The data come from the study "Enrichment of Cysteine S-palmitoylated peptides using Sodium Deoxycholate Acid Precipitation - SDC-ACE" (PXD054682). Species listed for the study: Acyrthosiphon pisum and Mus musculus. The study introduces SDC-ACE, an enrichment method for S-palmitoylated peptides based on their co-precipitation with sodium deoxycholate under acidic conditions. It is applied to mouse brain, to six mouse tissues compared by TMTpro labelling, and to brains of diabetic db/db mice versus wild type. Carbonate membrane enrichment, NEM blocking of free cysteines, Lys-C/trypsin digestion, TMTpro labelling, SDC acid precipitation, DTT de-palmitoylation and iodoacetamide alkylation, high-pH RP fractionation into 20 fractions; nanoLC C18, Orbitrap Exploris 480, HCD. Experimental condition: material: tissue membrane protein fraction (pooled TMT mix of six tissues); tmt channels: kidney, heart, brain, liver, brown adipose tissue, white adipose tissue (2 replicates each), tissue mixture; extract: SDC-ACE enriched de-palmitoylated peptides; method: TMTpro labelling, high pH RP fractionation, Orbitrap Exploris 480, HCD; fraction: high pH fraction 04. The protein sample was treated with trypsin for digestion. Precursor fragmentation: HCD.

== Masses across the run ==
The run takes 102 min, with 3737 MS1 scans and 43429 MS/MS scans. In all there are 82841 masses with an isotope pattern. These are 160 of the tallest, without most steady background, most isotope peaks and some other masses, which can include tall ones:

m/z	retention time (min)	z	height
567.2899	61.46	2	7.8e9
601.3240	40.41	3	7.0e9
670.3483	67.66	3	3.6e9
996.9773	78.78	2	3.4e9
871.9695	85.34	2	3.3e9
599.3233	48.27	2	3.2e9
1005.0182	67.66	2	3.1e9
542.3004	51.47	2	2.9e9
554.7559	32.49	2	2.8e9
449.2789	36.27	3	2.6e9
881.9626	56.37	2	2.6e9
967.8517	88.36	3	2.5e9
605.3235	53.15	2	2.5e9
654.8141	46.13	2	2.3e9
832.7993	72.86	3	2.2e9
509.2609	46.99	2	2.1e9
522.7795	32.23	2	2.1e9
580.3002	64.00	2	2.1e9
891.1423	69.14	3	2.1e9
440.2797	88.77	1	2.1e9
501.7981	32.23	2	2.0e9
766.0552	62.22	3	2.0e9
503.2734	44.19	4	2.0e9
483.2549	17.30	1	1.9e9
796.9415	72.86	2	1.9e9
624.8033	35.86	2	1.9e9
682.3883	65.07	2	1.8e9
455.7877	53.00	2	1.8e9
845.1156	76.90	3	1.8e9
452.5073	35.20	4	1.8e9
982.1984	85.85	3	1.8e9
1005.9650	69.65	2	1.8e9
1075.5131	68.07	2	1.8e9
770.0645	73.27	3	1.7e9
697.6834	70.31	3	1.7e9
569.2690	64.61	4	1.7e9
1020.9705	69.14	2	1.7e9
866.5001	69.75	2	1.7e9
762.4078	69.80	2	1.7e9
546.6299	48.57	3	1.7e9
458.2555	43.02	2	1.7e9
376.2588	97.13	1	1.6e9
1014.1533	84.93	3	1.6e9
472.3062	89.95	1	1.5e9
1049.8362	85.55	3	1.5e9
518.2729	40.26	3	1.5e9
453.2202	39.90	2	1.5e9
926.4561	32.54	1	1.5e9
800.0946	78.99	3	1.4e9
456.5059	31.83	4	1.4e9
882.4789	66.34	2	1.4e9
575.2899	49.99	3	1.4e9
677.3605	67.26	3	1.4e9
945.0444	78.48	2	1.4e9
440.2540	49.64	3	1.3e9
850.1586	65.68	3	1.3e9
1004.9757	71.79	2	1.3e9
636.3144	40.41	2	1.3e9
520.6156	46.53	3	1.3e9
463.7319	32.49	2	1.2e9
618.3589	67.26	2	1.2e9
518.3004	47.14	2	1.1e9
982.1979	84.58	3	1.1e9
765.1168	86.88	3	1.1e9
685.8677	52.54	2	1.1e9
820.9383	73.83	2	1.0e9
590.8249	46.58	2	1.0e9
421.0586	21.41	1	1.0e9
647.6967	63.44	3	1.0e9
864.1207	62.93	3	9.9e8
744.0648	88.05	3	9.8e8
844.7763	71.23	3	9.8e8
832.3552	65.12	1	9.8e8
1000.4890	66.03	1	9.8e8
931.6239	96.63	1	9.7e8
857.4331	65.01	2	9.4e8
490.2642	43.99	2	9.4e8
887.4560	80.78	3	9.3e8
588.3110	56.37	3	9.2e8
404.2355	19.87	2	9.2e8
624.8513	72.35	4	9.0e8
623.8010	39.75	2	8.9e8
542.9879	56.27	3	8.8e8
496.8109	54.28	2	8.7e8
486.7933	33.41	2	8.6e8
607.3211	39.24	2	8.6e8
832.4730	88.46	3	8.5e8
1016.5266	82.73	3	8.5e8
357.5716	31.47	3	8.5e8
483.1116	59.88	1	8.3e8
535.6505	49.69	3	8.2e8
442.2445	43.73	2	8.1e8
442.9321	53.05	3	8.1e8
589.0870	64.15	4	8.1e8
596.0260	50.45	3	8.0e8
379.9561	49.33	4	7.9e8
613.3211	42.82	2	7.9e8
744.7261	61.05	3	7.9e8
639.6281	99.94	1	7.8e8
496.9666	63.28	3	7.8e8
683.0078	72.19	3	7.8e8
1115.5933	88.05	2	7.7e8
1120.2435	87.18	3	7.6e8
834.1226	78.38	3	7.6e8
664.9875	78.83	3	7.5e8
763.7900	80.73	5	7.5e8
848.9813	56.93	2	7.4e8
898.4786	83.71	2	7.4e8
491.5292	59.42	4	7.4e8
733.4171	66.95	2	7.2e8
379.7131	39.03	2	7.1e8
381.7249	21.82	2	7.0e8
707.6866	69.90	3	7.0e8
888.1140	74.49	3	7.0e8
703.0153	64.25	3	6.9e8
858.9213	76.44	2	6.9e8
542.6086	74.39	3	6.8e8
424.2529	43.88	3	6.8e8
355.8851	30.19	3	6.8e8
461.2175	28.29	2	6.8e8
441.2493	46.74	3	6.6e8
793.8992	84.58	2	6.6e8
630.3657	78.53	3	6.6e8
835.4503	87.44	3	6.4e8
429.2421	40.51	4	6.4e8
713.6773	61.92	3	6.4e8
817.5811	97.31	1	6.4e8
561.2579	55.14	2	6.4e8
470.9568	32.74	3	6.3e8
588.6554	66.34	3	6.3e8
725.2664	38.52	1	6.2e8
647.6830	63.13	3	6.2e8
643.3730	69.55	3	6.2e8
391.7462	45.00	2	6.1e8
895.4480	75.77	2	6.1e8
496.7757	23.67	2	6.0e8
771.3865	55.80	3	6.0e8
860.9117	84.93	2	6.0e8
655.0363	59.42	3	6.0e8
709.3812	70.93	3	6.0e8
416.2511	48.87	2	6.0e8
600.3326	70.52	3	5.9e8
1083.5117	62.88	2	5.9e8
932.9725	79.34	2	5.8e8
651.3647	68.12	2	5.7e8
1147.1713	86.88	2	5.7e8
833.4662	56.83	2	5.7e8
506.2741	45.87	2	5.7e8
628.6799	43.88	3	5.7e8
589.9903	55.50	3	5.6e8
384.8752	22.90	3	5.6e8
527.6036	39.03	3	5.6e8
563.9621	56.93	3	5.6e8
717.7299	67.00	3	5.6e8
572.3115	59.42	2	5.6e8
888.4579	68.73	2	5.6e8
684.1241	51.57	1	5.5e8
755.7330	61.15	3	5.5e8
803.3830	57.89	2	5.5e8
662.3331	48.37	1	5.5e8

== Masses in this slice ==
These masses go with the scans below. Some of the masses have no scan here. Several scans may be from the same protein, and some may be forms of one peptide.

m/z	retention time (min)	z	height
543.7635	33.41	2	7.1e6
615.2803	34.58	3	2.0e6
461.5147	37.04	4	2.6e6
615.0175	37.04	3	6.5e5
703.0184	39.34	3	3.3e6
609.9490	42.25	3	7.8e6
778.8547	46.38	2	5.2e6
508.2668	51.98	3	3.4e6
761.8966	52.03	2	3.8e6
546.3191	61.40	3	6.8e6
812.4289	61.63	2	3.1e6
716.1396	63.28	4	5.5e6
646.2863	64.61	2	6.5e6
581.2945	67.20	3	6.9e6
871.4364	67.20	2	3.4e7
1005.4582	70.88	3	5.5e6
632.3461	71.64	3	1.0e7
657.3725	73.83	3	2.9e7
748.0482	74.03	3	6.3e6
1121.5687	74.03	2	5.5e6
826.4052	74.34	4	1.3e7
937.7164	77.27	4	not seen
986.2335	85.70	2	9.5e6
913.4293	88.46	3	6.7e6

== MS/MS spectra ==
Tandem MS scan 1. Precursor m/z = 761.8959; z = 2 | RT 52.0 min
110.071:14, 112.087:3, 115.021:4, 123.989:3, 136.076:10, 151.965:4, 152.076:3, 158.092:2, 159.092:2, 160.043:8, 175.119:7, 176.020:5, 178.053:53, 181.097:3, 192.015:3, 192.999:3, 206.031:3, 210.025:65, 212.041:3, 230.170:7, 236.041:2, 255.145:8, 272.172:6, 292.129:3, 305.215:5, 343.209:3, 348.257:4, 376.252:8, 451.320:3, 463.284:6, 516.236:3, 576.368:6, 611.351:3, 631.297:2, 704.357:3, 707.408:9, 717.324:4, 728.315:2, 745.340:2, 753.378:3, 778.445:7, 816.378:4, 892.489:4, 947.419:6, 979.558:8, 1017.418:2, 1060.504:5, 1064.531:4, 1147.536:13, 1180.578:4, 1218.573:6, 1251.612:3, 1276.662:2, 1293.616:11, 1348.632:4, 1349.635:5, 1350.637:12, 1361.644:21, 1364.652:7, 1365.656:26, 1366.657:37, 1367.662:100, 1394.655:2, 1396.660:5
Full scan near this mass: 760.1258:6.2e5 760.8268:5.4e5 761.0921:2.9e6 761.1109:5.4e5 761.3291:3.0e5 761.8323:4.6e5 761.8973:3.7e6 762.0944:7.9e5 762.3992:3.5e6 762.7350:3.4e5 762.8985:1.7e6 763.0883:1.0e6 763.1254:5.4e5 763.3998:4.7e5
Putative peptide: [TMTpro]-ASLMANC[Carbamidomethyl]QAPR
Match confidence: confident, 99%
Source protein: Transmembrane channel-like protein 6 (Tmc6, Q7TN60)
What each peak is:
m/z 1147.536: y10
m/z 707.408: b4
m/z 255.145: y2-NH3
m/z 376.252: b1
m/z 778.445: b5
m/z 175.119: y1
m/z 576.368: b3
m/z 272.172: y2
m/z 947.419: y8
m/z 463.284: b2
m/z 1060.504: y9
m/z 305.215: whole tag
m/z 892.489: b6
m/z 816.378: y7
m/z 348.257: a1
m/z 1180.578: b8
m/z 1251.612: b9
m/z 112.087: imm(R-NH3)
m/z 343.209: y3
m/z 753.378: p-NH3^2
m/z 728.315: y6-NH3
m/z 158.092: y1-NH3
m/z 745.340: y6
m/z 631.297: y5

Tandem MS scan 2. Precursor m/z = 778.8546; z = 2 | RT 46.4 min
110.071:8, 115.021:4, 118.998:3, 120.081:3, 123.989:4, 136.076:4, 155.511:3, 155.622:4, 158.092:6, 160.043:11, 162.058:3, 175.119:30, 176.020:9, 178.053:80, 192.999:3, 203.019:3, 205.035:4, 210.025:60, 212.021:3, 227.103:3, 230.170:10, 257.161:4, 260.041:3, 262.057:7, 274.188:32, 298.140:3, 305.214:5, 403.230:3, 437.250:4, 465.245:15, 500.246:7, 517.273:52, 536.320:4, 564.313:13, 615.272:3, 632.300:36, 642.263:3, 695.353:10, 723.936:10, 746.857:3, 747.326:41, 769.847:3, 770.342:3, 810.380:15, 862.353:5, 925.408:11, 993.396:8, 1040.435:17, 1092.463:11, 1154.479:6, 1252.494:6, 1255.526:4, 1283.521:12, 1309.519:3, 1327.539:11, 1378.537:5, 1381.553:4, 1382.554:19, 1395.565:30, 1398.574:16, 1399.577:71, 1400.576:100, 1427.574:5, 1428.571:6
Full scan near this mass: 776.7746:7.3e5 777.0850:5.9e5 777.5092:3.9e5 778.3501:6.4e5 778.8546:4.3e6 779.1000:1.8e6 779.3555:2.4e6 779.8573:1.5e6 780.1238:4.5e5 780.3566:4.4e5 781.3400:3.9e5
Putative peptide: [TMTpro]-C[Carbamidomethyl]VMDDDNEVR
Match confidence: confident, 99%
Source protein: Coatomer subunit gamma-1 (Copg1, Q9QZE5)
What each peak is:
m/z 517.273: y4
m/z 747.326: y6
m/z 632.300: y5
m/z 274.188: y2
m/z 175.119: y1
m/z 1040.435: b6
m/z 810.380: b4
m/z 465.245: b1
m/z 564.313: b2
m/z 1283.521: b8
m/z 1092.463: y9
m/z 925.408: b5
m/z 695.353: b3
m/z 993.396: y8
m/z 500.246: y4-NH3
m/z 1154.479: b7
m/z 158.092: y1-NH3
m/z 862.353: y7
m/z 305.214: whole tag
m/z 257.161: y2-NH3
m/z 536.320: a2
m/z 1255.526: a8
m/z 437.250: a1
m/z 770.342: p-NH3^2
m/z 615.272: y5-NH3
m/z 403.230: y3
m/z 769.847: p-H2O^2

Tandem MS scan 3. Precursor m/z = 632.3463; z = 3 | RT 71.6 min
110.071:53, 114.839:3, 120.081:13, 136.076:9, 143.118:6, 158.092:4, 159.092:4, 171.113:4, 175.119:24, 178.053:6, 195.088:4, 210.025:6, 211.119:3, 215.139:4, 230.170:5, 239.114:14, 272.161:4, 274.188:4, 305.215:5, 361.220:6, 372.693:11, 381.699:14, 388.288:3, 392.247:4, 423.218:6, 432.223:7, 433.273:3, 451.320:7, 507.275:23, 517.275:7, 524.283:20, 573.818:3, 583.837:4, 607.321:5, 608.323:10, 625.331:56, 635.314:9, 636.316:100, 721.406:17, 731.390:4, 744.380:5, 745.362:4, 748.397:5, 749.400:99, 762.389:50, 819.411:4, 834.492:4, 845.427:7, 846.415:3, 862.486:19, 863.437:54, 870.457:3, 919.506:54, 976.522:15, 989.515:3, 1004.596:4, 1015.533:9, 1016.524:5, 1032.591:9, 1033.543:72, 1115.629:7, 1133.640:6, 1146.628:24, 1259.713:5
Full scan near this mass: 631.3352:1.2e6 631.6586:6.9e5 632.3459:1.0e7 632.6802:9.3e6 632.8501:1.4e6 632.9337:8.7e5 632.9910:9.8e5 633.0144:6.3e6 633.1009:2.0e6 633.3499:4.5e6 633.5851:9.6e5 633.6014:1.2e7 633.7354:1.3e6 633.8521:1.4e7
Putative peptide: [TMTpro]-SDELLGLTHTYSVR
Match confidence: confident, 99%
Source protein: Transmembrane 9 superfamily member 1 (Tm9sf1, Q9DBU0)
What each peak is:
m/z 636.316: b3
m/z 749.400: b4
m/z 1033.543: y9
m/z 625.331: y5
m/z 863.437: y7
m/z 919.506: b6
m/z 110.071: imm(H)
m/z 762.389: y6
m/z 1146.628: y10
m/z 175.119: y1
m/z 507.275: b2
m/z 524.283: y4
m/z 862.486: b5
m/z 721.406: a4
m/z 976.522: y8
m/z 381.699: y6^2
m/z 239.114: internal-TH
m/z 372.693: y6-H2O^2
m/z 608.323: a3
m/z 1032.591: b7
m/z 1015.533: y9-H2O
m/z 136.076: imm(Y)
m/z 517.275: y9^2
m/z 432.223: y7^2
m/z 1115.629: b8-H2O
m/z 845.427: y7-H2O
m/z 423.218: y7-H2O^2
m/z 143.118: internal-LG-CO
m/z 1133.640: b8
m/z 361.220: y3
m/z 1016.524: y9-NH3
m/z 1259.713: y11
m/z 305.215: whole tag
m/z 744.380: y6-H2O
m/z 607.321: y5-H2O
m/z 392.247: b1
m/z 274.188: y2
m/z 745.362: y6-NH3
m/z 158.092: y1-NH3
m/z 171.113: internal-LG
m/z 731.390: b4-H2O
m/z 1004.596: a7
m/z 215.139: internal-LT
m/z 272.161: internal-GLT
m/z 834.492: a5
m/z 573.818: y10^2
m/z 846.415: y7-NH3
m/z 211.119: internal-TH-CO

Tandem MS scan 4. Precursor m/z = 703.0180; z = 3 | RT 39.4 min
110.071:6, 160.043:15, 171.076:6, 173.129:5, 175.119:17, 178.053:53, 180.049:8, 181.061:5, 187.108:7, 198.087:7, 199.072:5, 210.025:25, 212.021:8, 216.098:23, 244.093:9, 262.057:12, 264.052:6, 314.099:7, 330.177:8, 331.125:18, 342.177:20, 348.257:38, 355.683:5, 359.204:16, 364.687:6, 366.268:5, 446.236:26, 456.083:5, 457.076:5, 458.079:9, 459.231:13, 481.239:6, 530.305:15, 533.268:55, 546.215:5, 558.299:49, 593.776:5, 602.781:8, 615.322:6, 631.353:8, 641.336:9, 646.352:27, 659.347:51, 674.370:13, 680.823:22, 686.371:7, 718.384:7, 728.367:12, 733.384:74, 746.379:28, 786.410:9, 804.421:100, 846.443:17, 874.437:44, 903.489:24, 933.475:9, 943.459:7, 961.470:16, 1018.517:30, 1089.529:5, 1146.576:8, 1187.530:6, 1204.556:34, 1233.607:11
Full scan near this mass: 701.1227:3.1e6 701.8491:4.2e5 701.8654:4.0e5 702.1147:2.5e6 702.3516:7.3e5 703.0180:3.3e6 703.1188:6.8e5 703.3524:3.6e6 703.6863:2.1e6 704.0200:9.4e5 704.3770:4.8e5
Putative peptide: RQSSVTSQSQDVASLSSPSR
Match confidence: confident, 99%
Source protein: Calcium-transporting ATPase (Atp2b2, S4R1C4)
What each peak is:
m/z 804.421: y8
m/z 733.384: y7
m/z 533.268: y5
m/z 659.347: b6
m/z 558.299: b5
m/z 874.437: b8
m/z 1204.556: b11
m/z 1018.517: y10
m/z 746.379: b7
m/z 646.352: y6
m/z 446.236: y4
m/z 903.489: y9
m/z 216.098: internal-QS
m/z 342.177: y3-NH3
m/z 331.125: internal-SQD
m/z 846.443: a8
m/z 175.119: y1
m/z 359.204: y3
m/z 961.470: b9
m/z 530.305: a5
m/z 459.231: b4
m/z 728.367: b7-H2O
m/z 1233.607: y12
m/z 641.336: b6-H2O
m/z 933.475: a9
m/z 244.093: internal-QD
m/z 786.410: y8-H2O
m/z 602.781: b11^2
m/z 330.177: b6^2
m/z 631.353: a6
m/z 1146.576: y11
m/z 943.459: b9-H2O
m/z 187.108: internal-SV
m/z 198.087: internal-QS-H2O
m/z 718.384: a7
m/z 481.239: b9^2
m/z 364.687: b7-H2O^2
m/z 1187.530: b11-NH3
m/z 1089.529: b10
m/z 593.776: b11-H2O^2

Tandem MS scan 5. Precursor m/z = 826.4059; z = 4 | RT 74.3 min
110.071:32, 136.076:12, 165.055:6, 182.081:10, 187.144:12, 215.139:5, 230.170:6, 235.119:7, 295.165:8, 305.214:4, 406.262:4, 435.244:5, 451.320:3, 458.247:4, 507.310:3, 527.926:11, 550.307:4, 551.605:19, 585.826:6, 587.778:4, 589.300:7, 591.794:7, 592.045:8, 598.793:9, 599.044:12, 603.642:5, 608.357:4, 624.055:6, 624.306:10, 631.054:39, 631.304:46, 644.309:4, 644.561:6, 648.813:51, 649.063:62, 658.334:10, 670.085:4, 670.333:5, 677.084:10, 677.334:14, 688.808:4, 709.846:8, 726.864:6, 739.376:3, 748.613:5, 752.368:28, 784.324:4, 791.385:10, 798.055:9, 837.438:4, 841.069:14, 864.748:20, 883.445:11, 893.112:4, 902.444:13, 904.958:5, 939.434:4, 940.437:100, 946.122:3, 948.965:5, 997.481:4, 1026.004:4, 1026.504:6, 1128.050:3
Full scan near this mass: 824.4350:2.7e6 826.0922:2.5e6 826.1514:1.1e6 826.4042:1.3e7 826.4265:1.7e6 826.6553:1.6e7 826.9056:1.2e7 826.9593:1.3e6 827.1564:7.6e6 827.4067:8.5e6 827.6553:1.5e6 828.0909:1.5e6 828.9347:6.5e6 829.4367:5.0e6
Putative peptide: [TMTpro]-TTTGC[Carbamidomethyl]DPHSDK[TMTpro]PFSDHEALMATLY
Match confidence: confident, 99%
Source protein: Sphingomyelin phosphodiesterase 2 (Smpd2, O70572)
What each peak is:
m/z 940.437: b6
m/z 110.071: imm(H)
m/z 752.368: b15^3
m/z 864.748: b18^3
m/z 841.069: b17^3
m/z 902.444: b19^3
m/z 136.076: imm(Y)
m/z 187.144: internal-TL-CO
m/z 182.081: y1
m/z 798.055: b16^3
m/z 295.165: y2
m/z 235.119: internal-PH
m/z 215.139: internal-TL
m/z 603.642: b11^3
m/z 904.958: b11^2
m/z 608.357: b3
m/z 406.262: b1
m/z 305.214: whole tag
m/z 688.808: b10^2
m/z 587.778: b8^2
m/z 946.122: b20^3
m/z 507.310: b2
m/z 1128.050: b15^2

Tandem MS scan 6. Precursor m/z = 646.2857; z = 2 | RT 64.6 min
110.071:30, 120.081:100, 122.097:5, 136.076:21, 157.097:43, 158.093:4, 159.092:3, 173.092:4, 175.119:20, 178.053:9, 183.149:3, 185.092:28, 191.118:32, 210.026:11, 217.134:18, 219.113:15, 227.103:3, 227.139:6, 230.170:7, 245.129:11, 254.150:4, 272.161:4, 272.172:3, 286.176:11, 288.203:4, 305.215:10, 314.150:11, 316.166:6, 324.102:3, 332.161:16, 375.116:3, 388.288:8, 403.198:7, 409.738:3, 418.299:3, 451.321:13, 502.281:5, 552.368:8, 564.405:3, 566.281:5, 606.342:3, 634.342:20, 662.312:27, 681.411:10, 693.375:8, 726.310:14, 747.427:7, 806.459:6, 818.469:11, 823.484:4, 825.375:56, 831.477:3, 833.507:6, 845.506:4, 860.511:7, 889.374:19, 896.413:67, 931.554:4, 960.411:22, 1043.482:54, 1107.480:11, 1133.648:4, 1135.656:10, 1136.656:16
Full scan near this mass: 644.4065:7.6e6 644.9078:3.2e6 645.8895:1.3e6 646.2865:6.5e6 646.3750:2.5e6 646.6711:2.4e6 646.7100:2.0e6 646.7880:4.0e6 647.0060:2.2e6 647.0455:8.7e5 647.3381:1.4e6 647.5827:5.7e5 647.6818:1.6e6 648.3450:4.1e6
Putative peptide: SPFAYC[Carbamidomethyl]M[Oxidation]MIR
Match confidence: tentative, 55%
Could also be: SPFAYC[Carbamidomethyl]MM[Oxidation]IR - tentative, 40%
Positional isomers that this scan does not fully resolve.
Source protein: Coatomer subunit gamma-1 (Copg1, Q9QZE5)
What each peak is (top candidate):
m/z 120.081: imm(F)
m/z 896.413: y7-CH4SO
m/z 825.375: y6-CH4SO
m/z 1043.482: y8-CH4SO
m/z 157.097: a2
m/z 185.092: b2
m/z 662.312: y5-CH4SO
m/z 960.411: y7
m/z 136.076: imm(Y)
m/z 175.119: y1
m/z 889.374: y6
m/z 332.161: b3
m/z 726.310: y5
m/z 314.150: b3-H2O
m/z 1107.480: y8
m/z 403.198: b4
m/z 316.166: internal-PFA
m/z 502.281: y4-CH4SO
m/z 566.281: y4
m/z 158.093: y1-NH3
m/z 288.203: y2

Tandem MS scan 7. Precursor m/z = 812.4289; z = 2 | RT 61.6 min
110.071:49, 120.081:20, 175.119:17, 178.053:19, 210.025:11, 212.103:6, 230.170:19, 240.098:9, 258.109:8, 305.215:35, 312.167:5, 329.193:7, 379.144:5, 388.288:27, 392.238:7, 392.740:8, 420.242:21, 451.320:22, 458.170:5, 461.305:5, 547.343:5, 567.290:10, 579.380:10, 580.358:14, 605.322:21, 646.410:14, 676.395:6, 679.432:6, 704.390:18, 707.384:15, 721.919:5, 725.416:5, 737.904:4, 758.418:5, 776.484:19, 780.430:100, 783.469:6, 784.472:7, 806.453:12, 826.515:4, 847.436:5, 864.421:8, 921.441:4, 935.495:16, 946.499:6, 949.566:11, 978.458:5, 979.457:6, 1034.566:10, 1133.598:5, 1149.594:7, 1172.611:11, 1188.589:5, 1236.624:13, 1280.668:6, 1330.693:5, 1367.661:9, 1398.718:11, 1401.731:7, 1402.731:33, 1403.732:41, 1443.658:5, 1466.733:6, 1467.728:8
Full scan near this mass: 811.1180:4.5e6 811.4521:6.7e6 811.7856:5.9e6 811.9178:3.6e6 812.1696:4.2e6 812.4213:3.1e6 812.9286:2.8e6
Putative peptide: [TMTpro]-M[Oxidation]GC[Carbamidomethyl]EIVIATPGR
Match confidence: fairly confident, 90%
Source protein: Probable ATP-dependent RNA helicase DDX23 (Ddx23, D3Z0M9)
What each peak is:
m/z 780.430: p-CH4SO^2
m/z 305.215: whole tag
m/z 175.119: y1
m/z 1172.611: y11
m/z 329.193: y3
m/z 946.499: b6-CH4SO
m/z 312.167: y3-NH3
m/z 847.436: b5-CH4SO
m/z 826.515: y8

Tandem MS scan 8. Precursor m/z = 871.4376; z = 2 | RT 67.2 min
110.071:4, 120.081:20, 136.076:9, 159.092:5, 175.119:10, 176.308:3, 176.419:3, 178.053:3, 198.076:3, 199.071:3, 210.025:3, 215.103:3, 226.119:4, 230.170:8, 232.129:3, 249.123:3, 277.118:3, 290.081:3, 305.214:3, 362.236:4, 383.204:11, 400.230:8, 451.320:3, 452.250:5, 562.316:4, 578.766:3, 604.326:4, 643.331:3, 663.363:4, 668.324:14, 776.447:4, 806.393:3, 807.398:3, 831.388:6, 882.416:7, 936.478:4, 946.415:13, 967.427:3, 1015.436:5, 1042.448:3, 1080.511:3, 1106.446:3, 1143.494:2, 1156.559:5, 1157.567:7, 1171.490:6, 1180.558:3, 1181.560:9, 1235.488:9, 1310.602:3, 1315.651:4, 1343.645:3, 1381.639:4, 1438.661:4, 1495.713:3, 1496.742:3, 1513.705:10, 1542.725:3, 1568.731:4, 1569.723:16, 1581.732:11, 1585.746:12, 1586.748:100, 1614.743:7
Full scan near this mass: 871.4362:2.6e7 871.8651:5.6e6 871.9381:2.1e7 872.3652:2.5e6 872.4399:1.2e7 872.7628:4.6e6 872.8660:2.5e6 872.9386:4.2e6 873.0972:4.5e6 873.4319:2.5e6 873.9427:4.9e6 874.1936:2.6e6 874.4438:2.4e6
Putative peptide: [TMTpro]-GAETLC[Carbamidomethyl]YGWPQR
Match confidence: confident, 99%
Source protein: Isoform 2 of PH and SEC7 domain-containing protein 1 (Psd, Q5DTT2-2)
What each peak is:
m/z 383.204: y3-NH3
m/z 175.119: y1
m/z 136.076: imm(Y)
m/z 400.230: y3
m/z 159.092: imm(W)
m/z 1156.559: b8
m/z 562.316: b3
m/z 663.363: b4
m/z 776.447: b5
m/z 936.478: b6
m/z 362.236: b1
m/z 643.331: y5
m/z 305.214: whole tag
m/z 1180.558: y9
m/z 807.398: y6 iso1
m/z 806.393: y6

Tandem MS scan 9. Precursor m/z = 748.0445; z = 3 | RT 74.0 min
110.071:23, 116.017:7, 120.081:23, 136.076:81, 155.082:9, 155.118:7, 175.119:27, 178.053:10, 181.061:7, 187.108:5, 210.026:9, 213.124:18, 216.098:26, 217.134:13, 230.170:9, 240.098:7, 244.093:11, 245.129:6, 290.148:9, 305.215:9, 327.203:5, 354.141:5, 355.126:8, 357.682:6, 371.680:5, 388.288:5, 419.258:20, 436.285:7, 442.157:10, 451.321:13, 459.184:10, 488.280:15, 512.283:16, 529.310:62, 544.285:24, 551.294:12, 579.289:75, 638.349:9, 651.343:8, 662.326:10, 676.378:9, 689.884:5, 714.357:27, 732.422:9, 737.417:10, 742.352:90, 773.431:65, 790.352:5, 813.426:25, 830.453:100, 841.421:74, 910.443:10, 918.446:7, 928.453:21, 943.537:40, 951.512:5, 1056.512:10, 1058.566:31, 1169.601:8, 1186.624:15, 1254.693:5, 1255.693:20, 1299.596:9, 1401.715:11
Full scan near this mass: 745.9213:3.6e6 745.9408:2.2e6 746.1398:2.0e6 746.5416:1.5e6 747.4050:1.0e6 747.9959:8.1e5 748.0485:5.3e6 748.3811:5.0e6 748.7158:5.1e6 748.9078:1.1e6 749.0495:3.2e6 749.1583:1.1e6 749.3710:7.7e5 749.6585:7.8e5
Putative peptide: [TMTpro]-NC[Carbamidomethyl]YVSQQDLGPFPSGIR
Match confidence: confident, 99%
Source protein: Sphingomyelin phosphodiesterase 2 (Smpd2, O70572)
What each peak is:
m/z 830.453: y8
m/z 742.352: b3
m/z 136.076: imm(Y)
m/z 579.289: b2
m/z 841.421: b4
m/z 773.431: y7
m/z 529.310: y5
m/z 943.537: y9
m/z 1058.566: y10
m/z 714.357: a3
m/z 175.119: y1
m/z 216.098: internal-SQ
m/z 813.426: y8-NH3
m/z 120.081: imm(F)
m/z 928.453: b5
m/z 419.258: b1
m/z 512.283: y5-NH3
m/z 1186.624: y11
m/z 217.134: internal-PF-CO
m/z 551.294: a2
m/z 244.093: internal-QD
m/z 1401.715: y13
m/z 910.443: b5-H2O
m/z 1056.512: b6
m/z 459.184: internal-SQQD
m/z 155.082: internal-GP
m/z 676.378: y6
m/z 305.215: whole tag
m/z 1299.596: b8
m/z 1169.601: y11-NH3
m/z 245.129: internal-PF
m/z 187.108: internal-VS

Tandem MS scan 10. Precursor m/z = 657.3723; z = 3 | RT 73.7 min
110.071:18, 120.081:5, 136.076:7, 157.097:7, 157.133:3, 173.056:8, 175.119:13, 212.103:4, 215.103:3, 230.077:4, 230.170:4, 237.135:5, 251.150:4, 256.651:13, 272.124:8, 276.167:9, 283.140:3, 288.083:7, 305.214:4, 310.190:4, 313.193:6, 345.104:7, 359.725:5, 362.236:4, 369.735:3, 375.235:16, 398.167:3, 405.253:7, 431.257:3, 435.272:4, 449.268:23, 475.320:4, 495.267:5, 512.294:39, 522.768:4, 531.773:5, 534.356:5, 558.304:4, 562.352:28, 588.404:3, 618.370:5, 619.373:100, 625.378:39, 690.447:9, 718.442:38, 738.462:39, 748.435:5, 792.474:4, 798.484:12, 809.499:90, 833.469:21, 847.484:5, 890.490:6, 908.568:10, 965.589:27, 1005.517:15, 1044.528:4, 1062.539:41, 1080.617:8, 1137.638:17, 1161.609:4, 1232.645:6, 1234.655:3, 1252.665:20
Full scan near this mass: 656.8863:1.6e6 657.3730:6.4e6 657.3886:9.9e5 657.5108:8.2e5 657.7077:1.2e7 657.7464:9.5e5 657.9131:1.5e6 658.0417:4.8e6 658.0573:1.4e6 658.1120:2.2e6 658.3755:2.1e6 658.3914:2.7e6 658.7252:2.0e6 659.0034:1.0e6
Putative peptide: [TMTpro]-GSLGVDGDGVALLHVTR
Match confidence: confident, 99%
Source protein: Protein FAM234A (Fam234a, Q8C0Z1)
What each peak is:
m/z 619.373: b4
m/z 809.499: y7
m/z 1062.539: b9
m/z 738.462: y6
m/z 625.378: y5
m/z 512.294: y4
m/z 718.442: b5
m/z 562.352: b3
m/z 965.589: y9
m/z 449.268: b2
m/z 833.469: b6
m/z 1252.665: y12
m/z 110.071: imm(H)
m/z 1137.638: y11
m/z 375.235: y3
m/z 1005.517: b8
m/z 175.119: y1
m/z 256.651: y4^2
m/z 908.568: y8
m/z 276.167: y2
m/z 690.447: a5
m/z 272.124: internal-GVD
m/z 1080.617: y10
m/z 173.056: internal-DG
m/z 288.083: internal-DGD
m/z 405.253: y7^2
m/z 345.104: internal-DGDG
m/z 157.097: internal-GV
m/z 313.193: y5^2
m/z 890.490: b7
m/z 1232.645: b11
m/z 534.356: a3
m/z 495.267: y4-NH3
m/z 237.135: internal-HV
m/z 792.474: y7-NH3
m/z 362.236: b1
m/z 230.077: internal-GDG
m/z 1161.609: b10
m/z 251.150: internal-LH
m/z 1044.528: b9-H2O
m/z 435.272: internal-ALLH
m/z 305.214: whole tag
m/z 369.735: y6^2
m/z 431.257: b2-H2O
m/z 215.103: internal-VD
m/z 1234.655: y12-H2O

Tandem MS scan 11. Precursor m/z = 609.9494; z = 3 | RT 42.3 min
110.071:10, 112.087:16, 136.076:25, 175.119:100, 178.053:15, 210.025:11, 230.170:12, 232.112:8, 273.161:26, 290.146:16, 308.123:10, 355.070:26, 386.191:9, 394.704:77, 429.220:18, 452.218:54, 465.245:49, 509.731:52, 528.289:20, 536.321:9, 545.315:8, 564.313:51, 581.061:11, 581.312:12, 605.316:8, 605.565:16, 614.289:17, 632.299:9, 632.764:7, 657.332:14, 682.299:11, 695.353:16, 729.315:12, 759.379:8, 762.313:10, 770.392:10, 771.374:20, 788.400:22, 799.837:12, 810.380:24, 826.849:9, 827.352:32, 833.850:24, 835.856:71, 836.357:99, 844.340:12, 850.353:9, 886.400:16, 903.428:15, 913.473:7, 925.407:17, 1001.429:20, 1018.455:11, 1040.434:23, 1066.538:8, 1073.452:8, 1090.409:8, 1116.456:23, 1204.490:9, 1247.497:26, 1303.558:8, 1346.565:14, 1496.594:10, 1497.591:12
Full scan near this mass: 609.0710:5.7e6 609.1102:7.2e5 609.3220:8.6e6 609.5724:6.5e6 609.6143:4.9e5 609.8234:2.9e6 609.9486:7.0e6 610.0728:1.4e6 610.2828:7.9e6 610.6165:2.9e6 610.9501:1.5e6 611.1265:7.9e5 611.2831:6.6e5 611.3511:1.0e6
Relative to scan 2, this peptide measures about 271.13 Da heavier. Shared peaks include that scan's b1, b2, b3, b4, b5, b6 and y1. Shifted by that mass: scan 2's y2 to 545.315 (y4 here), y4 to 788.400 (y6 here), y5 to 903.428 (y7 here), y6 to 1018.455 (y8 here).
Putative peptide: [TMTpro]-C[Carbamidomethyl]VMDDDNEVRDR
Match confidence: confident, 99%
Source protein: Coatomer subunit gamma-1 (Copg1, Q9QZE5)
What each peak is:
m/z 175.119: y1
m/z 394.704: y6^2
m/z 452.218: y7^2
m/z 509.731: y8^2
m/z 564.313: b2
m/z 465.245: b1
m/z 273.161: y4^2
m/z 1247.497: y10-NH3
m/z 810.380: b4
m/z 1040.434: b6
m/z 1116.456: y9-NH3
m/z 788.400: y6
m/z 528.289: y4-NH3
m/z 771.374: y6-NH3
m/z 1001.429: y8-NH3
m/z 429.220: y3-NH3
m/z 925.407: b5
m/z 886.400: y7-NH3
m/z 112.087: imm(R-NH3)
m/z 695.353: b3
m/z 290.146: y2
m/z 903.428: y7
m/z 1346.565: y11-NH3
m/z 657.332: y5-NH3
m/z 1018.455: y8
m/z 682.299: y11^2
m/z 770.392: y6-H2O
m/z 536.321: a2
m/z 386.191: y6-NH3^2
m/z 545.315: y4
m/z 632.764: y10^2

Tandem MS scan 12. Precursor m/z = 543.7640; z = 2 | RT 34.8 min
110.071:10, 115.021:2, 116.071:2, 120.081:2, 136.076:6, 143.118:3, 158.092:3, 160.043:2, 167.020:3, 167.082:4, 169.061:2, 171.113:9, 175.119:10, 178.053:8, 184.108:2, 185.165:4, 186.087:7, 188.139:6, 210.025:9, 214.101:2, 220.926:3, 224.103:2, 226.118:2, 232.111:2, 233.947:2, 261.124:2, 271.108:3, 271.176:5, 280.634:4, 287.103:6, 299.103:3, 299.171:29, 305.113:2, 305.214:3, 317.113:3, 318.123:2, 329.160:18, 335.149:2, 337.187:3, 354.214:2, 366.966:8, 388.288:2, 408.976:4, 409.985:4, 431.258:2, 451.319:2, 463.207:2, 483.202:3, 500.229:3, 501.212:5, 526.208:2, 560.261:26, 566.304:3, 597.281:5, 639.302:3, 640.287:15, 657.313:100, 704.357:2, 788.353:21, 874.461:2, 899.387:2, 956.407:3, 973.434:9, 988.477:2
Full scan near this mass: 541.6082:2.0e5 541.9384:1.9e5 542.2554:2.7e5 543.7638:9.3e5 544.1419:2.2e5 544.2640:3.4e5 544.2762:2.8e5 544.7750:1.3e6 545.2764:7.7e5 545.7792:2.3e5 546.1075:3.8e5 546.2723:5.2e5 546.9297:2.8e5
Putative peptide: no reliable match

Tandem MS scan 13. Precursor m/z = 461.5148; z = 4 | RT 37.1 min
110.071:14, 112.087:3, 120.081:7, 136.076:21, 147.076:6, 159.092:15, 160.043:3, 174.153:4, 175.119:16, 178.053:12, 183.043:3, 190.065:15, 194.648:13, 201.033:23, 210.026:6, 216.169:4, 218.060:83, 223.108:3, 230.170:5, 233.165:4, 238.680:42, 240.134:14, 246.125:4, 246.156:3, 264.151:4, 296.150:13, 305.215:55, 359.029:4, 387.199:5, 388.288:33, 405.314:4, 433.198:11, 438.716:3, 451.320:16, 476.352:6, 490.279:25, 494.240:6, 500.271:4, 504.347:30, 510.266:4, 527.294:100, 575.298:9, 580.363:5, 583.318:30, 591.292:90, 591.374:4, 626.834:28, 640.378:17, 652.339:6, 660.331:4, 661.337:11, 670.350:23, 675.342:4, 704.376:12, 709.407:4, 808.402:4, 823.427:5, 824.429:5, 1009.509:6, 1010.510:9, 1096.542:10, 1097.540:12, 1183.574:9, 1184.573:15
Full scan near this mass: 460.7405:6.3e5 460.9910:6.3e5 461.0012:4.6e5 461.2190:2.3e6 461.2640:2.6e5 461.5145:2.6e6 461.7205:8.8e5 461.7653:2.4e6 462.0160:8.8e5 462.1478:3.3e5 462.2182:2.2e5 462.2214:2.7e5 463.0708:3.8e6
Putative peptide: K[TMTpro]ASSWNREEK[TMTpro]
Match confidence: fairly confident, 95%
Source protein: Neuronal-specific septin-3 (Septin3, Q9Z1S5)
What each peak is:
m/z 305.215: whole tag
m/z 504.347: b2
m/z 583.318: y6^2
m/z 626.834: y7^2
m/z 490.279: y5^2
m/z 670.350: y8^2
m/z 451.320: y1
m/z 159.092: imm(W)
m/z 476.352: a2
m/z 580.363: y2
m/z 405.314: a1
m/z 709.407: y3
m/z 591.374: b3
m/z 112.087: imm(R-NH3)

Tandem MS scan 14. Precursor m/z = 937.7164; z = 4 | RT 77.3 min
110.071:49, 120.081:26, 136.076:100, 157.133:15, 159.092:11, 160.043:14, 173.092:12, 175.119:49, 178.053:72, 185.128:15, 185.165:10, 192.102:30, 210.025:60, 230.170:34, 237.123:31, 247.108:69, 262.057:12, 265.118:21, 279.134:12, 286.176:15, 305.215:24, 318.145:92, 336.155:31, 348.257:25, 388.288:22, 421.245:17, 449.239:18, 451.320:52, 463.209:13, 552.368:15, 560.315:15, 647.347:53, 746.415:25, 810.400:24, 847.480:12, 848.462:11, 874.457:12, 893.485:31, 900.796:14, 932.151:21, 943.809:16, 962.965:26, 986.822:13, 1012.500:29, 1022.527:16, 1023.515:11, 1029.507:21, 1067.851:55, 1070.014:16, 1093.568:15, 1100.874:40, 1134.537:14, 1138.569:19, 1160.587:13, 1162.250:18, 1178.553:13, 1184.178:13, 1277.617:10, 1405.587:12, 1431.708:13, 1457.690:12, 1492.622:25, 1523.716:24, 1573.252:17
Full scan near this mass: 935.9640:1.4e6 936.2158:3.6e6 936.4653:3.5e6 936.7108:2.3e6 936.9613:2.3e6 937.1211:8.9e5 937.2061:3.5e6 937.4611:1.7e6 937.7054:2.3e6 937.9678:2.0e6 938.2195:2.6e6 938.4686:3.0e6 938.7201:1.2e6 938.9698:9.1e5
Putative peptide: not identified

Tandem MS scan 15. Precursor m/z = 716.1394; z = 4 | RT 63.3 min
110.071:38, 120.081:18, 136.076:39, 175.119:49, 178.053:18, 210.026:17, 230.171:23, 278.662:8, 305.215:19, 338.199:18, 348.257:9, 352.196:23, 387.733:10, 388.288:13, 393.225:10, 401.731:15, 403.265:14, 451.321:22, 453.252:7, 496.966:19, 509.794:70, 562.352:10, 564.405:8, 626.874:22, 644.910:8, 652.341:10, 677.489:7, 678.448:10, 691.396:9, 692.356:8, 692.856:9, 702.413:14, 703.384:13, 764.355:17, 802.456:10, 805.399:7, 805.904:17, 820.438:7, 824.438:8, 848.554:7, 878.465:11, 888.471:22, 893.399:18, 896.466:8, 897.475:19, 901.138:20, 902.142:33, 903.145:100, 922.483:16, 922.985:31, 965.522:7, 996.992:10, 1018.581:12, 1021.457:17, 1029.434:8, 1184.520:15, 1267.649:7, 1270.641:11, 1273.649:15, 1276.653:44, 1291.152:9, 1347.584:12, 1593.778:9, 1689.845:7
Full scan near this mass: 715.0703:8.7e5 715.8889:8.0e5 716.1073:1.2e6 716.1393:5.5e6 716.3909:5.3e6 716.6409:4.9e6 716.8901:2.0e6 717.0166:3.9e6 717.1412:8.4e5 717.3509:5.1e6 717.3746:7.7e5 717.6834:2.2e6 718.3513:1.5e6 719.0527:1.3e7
Putative peptide: [TMTpro]-SGLEEK[TMTpro]PESYDIPRVSQYR
Match confidence: confident, 99%
Source protein: Heme A synthase COX15 (Cox15, Q8BJ03)
What each peak is:
m/z 509.794: y8^2
m/z 175.119: y1
m/z 136.076: imm(Y)
m/z 922.985: b11^2 iso1
m/z 626.874: b6^2
m/z 888.471: y7-NH3
m/z 305.215: whole tag
m/z 922.483: b11^2
m/z 1018.581: y8
m/z 562.352: b3
m/z 652.341: y5
m/z 692.856: y11^2 iso1
m/z 691.396: b4
m/z 692.356: y11^2
m/z 805.399: y13^2
m/z 453.252: y7^2
m/z 820.438: b5
Probable co-eluting peptide: [TMTpro]-HGGFVYYQEGC[Carbamidomethyl]C[Carbamidomethyl]LVR (3+, m/z 717.02): b4 703.384, y6 764.355, b5 802.456, y7 893.399, b6 965.522, y8 1021.457, y9 1184.520, y10 1347.584

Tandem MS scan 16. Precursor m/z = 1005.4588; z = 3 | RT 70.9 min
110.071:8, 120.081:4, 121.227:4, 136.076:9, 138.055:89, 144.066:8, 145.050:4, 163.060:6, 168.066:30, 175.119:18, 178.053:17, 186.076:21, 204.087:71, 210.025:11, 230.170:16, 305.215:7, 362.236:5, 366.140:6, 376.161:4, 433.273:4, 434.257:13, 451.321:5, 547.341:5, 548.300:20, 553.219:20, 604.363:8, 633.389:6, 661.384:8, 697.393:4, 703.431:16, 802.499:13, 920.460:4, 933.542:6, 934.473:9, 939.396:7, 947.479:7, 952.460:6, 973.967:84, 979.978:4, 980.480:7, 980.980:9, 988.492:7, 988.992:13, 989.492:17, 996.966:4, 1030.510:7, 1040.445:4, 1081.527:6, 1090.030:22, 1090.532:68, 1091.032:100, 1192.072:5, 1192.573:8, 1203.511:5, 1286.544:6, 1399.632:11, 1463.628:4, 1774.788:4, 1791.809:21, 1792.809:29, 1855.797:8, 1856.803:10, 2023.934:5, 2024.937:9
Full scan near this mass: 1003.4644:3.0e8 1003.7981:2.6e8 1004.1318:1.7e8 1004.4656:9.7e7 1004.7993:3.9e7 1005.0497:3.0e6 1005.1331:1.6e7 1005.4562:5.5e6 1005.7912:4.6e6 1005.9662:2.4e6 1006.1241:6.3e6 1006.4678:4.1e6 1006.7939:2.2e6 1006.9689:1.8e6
Putative peptide: [TMTpro]-ELGVVMYNC[Carbamidomethyl]SC[Carbamidomethyl]LAR plus an N-glycan near 1038 Da; its composition is open
Match confidence: fairly confident, 90%
Source protein: 5'-3' exonuclease PLD3 (Pld3, O35405)
What each peak is:
m/z 138.055: HexNAc fragment
m/z 204.087: HexNAc
m/z 168.066: HexNAc-2H2O
m/z 1090.030: Y1^2
m/z 186.076: HexNAc-H2O
m/z 175.119: y1
m/z 989.492: Y0^2 iso2
m/z 703.431: b4
m/z 434.257: b1
m/z 802.499: b5
m/z 988.992: Y0^2 iso1
m/z 136.076: imm(Y)
m/z 144.066: HexNAc fragment
m/z 604.363: b3
m/z 988.492: Y0^2
m/z 305.215: whole tag
m/z 933.542: b6
m/z 366.140: HexHexNAc
m/z 547.341: b2

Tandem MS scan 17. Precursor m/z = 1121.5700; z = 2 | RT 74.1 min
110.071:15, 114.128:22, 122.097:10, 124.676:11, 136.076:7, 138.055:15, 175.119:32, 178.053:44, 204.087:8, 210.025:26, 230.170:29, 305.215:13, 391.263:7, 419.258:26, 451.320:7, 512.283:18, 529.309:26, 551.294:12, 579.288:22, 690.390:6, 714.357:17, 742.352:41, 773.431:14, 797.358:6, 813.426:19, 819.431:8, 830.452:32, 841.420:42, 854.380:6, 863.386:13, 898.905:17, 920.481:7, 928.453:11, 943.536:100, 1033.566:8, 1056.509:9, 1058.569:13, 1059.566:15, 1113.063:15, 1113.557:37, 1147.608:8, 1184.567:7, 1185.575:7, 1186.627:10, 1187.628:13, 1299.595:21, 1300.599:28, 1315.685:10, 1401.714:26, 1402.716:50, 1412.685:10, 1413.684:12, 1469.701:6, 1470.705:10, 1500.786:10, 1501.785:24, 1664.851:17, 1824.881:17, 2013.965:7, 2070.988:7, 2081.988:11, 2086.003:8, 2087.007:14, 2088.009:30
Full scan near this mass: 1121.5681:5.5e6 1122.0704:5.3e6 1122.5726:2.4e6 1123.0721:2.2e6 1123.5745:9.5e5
Same neutral mass as scan 9, at another charge and at about the same time. The peaks in common include scan 9's y1, y5, y7, y8, y9, y10, y11 and y13.
Putative peptide: [TMTpro]-NC[Carbamidomethyl]YVSQQDLGPFPSGIR
Match confidence: confident, 99%
Source protein: Sphingomyelin phosphodiesterase 2 (Smpd2, O70572)
What each peak is:
m/z 943.536: y9
m/z 841.420: b4
m/z 742.352: b3
m/z 1113.557: p-NH3^2 iso1
m/z 830.452: y8
m/z 175.119: y1
m/z 1300.599: b8 iso1
m/z 419.258: b1
m/z 529.309: y5
m/z 1401.714: y13
m/z 579.288: b2
m/z 1299.595: b8
m/z 813.426: y8-NH3
m/z 512.283: y5-NH3
m/z 714.357: a3
m/z 1059.566: y10 iso1
m/z 1113.063: p-NH3^2
m/z 773.431: y7
m/z 305.215: whole tag
m/z 1058.569: y10
m/z 1187.628: y11 iso1
m/z 1413.684: b9 iso1
m/z 551.294: a2
m/z 928.453: b5
m/z 1470.705: b10 iso1
m/z 1500.786: y14
m/z 1186.627: y11
m/z 1412.685: b9
m/z 1056.509: b6
m/z 391.263: a1
m/z 1185.575: b7 iso1
m/z 136.076: imm(Y)
m/z 1184.567: b7
m/z 1469.701: b10

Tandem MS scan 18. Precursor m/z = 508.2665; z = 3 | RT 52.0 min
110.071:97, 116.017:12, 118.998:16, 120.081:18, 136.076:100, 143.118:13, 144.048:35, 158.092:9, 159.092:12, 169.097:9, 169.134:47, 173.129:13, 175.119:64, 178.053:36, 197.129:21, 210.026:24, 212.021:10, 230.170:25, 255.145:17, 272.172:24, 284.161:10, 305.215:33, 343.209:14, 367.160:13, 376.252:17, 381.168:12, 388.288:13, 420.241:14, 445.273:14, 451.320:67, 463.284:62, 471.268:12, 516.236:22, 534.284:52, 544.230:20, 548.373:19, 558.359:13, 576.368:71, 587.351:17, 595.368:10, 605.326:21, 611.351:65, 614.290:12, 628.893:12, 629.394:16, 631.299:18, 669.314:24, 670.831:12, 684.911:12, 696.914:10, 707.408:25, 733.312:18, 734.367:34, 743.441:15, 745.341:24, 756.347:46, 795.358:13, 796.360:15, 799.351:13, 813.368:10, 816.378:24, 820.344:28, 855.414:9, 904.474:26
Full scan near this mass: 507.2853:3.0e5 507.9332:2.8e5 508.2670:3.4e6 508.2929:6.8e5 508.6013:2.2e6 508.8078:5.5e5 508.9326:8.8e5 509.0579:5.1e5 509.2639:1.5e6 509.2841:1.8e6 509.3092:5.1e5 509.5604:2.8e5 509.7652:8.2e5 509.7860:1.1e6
Same neutral mass as scan 1, at another charge and at about the same time. Shared peaks include scan 1's b3, b4, y1, y2, y3, y5, y6 and y7.
Putative peptide: [TMTpro]-ASLMANC[Carbamidomethyl]QAPR
Match confidence: confident, 99%
Source protein: Transmembrane channel-like protein 6 (Tmc6, Q7TN60)
What each peak is:
m/z 576.368: b3
m/z 175.119: y1
m/z 463.284: b2
m/z 305.215: whole tag
m/z 707.408: b4
m/z 272.172: y2
m/z 745.341: y6
m/z 816.378: y7
m/z 548.373: a3
m/z 631.299: y5
m/z 376.252: b1
m/z 255.145: y2-NH3
m/z 343.209: y3
m/z 445.273: b2-H2O
m/z 799.351: y7-NH3
m/z 558.359: b3-H2O
m/z 471.268: y4
m/z 158.092: y1-NH3

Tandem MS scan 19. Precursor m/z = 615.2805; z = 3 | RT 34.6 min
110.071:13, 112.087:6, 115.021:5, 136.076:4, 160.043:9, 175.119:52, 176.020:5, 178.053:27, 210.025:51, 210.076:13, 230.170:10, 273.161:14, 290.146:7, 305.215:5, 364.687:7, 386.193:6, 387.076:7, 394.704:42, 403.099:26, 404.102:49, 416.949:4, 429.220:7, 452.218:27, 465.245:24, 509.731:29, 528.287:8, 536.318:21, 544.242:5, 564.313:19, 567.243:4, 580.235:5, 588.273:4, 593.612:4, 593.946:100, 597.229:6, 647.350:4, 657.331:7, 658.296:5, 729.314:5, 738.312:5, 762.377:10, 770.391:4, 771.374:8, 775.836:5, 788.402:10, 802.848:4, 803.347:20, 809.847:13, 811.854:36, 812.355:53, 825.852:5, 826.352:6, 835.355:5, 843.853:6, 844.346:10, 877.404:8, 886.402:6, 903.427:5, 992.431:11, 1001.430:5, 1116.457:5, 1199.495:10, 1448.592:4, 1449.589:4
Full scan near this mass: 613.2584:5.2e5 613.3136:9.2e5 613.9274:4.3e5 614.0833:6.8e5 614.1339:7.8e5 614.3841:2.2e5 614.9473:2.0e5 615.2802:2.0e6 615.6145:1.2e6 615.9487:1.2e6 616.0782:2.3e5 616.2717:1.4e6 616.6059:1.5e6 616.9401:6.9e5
Against scan 11, this peptide measures about 15.99 Da heavier. The peaks in common include scan 11's y1, y2, y4^2, y6, y6^2, y7, y7^2 and y8^2.
Putative peptide: [TMTpro]-C[Carbamidomethyl]VM[Oxidation]DDDNEVRDR
Match confidence: confident, 99%
Source protein: Coatomer subunit gamma-1 (Copg1, Q9QZE5)
What each peak is:
m/z 593.946: p-CH4SO^3
m/z 175.119: y1
m/z 394.704: y6^2
m/z 509.731: y8^2
m/z 452.218: y7^2
m/z 465.245: b1
m/z 536.318: a2
m/z 564.313: b2
m/z 273.161: y4^2
m/z 992.431: b6-CH4SO
m/z 762.377: b4-CH4SO
m/z 788.402: y6
m/z 771.374: y6-NH3
m/z 528.287: y4-NH3
m/z 877.404: b5-CH4SO
m/z 429.220: y3-NH3
m/z 657.331: y5-NH3
m/z 290.146: y2
m/z 826.352: b11-H2O^2
m/z 886.402: y7-NH3
m/z 386.193: y6-NH3^2
m/z 112.087: imm(R-NH3)
m/z 1116.457: y9-NH3
m/z 1001.430: y8-NH3
m/z 903.427: y7
m/z 305.215: whole tag
m/z 835.355: b11^2
m/z 770.391: y6-H2O
m/z 647.350: b3-CH4SO
m/z 567.243: y9^2

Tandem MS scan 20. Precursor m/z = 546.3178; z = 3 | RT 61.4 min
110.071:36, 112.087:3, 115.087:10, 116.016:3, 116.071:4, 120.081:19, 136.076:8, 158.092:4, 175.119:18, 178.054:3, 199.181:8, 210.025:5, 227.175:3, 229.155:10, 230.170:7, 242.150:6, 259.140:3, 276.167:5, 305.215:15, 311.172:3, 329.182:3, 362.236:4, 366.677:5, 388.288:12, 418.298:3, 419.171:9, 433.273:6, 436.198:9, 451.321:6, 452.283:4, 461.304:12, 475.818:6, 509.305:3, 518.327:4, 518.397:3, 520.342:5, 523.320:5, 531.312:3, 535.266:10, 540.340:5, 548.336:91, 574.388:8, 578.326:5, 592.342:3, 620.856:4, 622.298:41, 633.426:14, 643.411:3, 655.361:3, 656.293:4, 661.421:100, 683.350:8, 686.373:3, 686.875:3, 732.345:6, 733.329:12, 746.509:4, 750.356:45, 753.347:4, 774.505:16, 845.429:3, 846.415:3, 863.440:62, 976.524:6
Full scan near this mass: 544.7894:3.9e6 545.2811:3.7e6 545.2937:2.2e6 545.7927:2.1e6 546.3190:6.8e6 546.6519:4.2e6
Putative peptide: DK[TMTpro]LILQSVC[Carbamidomethyl]TR
Match confidence: confident, 99%
Source protein: Integrin beta-8 (Itgb8, Q0VBD0)
What each peak is:
m/z 661.421: b3
m/z 548.336: b2
m/z 863.440: y7
m/z 750.356: y6
m/z 622.298: y5
m/z 175.119: y1
m/z 774.505: b4
m/z 305.215: whole tag
m/z 633.426: a3
m/z 733.329: y6-NH3
m/z 535.266: y4
m/z 419.171: y3-NH3
m/z 436.198: y3
m/z 199.181: internal-LI-CO
m/z 976.524: y8
m/z 732.345: y6-H2O
m/z 242.150: internal-LQ
m/z 366.677: y6-H2O^2
m/z 520.342: a2
m/z 276.167: y2
m/z 158.092: y1-NH3
m/z 746.509: a4
m/z 227.175: internal-LI
m/z 531.312: b2-NH3
m/z 846.415: y7-NH3
m/z 845.429: y7-H2O
m/z 259.140: y2-NH3
m/z 112.087: imm(R-NH3)
m/z 311.172: internal-LQS-H2O
m/z 329.182: internal-LQS
m/z 643.411: b3-H2O

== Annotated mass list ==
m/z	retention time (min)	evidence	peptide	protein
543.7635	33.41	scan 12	unassigned	-
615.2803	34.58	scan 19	[TMTpro]-C[Carbamidomethyl]VM[Oxidation]DDDNEVRDR	Copg1
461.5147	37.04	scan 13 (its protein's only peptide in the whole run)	K[TMTpro]ASSWNREEK[TMTpro]	Septin3 (rests on one peptide)
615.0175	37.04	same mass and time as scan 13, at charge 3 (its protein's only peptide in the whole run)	K[TMTpro]ASSWNREEK[TMTpro]	Septin3 (rests on one peptide)
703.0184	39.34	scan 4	RQSSVTSQSQDVASLSSPSR	Atp2b2
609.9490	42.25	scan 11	[TMTpro]-C[Carbamidomethyl]VMDDDNEVRDR	Copg1
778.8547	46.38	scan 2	[TMTpro]-C[Carbamidomethyl]VMDDDNEVR	Copg1
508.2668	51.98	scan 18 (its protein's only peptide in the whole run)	[TMTpro]-ASLMANC[Carbamidomethyl]QAPR	Tmc6 (rests on one peptide)
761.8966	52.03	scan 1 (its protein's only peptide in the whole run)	[TMTpro]-ASLMANC[Carbamidomethyl]QAPR	Tmc6 (rests on one peptide)
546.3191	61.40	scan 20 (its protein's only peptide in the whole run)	DK[TMTpro]LILQSVC[Carbamidomethyl]TR	Itgb8 (rests on one peptide)
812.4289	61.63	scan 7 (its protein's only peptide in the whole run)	[TMTpro]-M[Oxidation]GC[Carbamidomethyl]EIVIATPGR	Ddx23 (rests on one peptide)
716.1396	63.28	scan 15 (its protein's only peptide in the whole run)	[TMTpro]-SGLEEK[TMTpro]PESYDIPRVSQYR	Cox15 (rests on one peptide)
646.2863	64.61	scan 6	SPFAYC[Carbamidomethyl]M[Oxidation]MIR (site uncertain)	Copg1
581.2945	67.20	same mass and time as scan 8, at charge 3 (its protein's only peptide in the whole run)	[TMTpro]-GAETLC[Carbamidomethyl]YGWPQR	Psd (rests on one peptide)
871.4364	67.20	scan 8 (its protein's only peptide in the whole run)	[TMTpro]-GAETLC[Carbamidomethyl]YGWPQR	Psd (rests on one peptide)
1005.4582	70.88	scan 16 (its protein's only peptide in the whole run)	[TMTpro]-ELGVVMYNC[Carbamidomethyl]SC[Carbamidomethyl]LAR, glycosylated (about 1038 Da of glycan, composition uncertain)	Pld3 (rests on one peptide)
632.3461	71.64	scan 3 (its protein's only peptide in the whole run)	[TMTpro]-SDELLGLTHTYSVR	Tm9sf1 (rests on one peptide)
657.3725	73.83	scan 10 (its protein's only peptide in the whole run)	[TMTpro]-GSLGVDGDGVALLHVTR	Fam234a (rests on one peptide)
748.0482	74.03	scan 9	[TMTpro]-NC[Carbamidomethyl]YVSQQDLGPFPSGIR	Smpd2
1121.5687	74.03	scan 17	[TMTpro]-NC[Carbamidomethyl]YVSQQDLGPFPSGIR	Smpd2
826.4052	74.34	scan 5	[TMTpro]-TTTGC[Carbamidomethyl]DPHSDK[TMTpro]PFSDHEALMATLY	Smpd2
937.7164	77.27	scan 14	unassigned	-
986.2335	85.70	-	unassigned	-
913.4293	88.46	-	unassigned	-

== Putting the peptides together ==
- Scans 2, 6, 11 and 19: 3 peptides of Coatomer subunit gamma-1 (Copg1, Q9QZE5). These scans cover residues 225-234 and 516-527 of its 874 residues.
- Scans 5, 9 and 17: 2 peptides of Sphingomyelin phosphodiesterase 2 (Smpd2, O70572). These scans cover residues 220-236 and 257-280 of its 419 residues.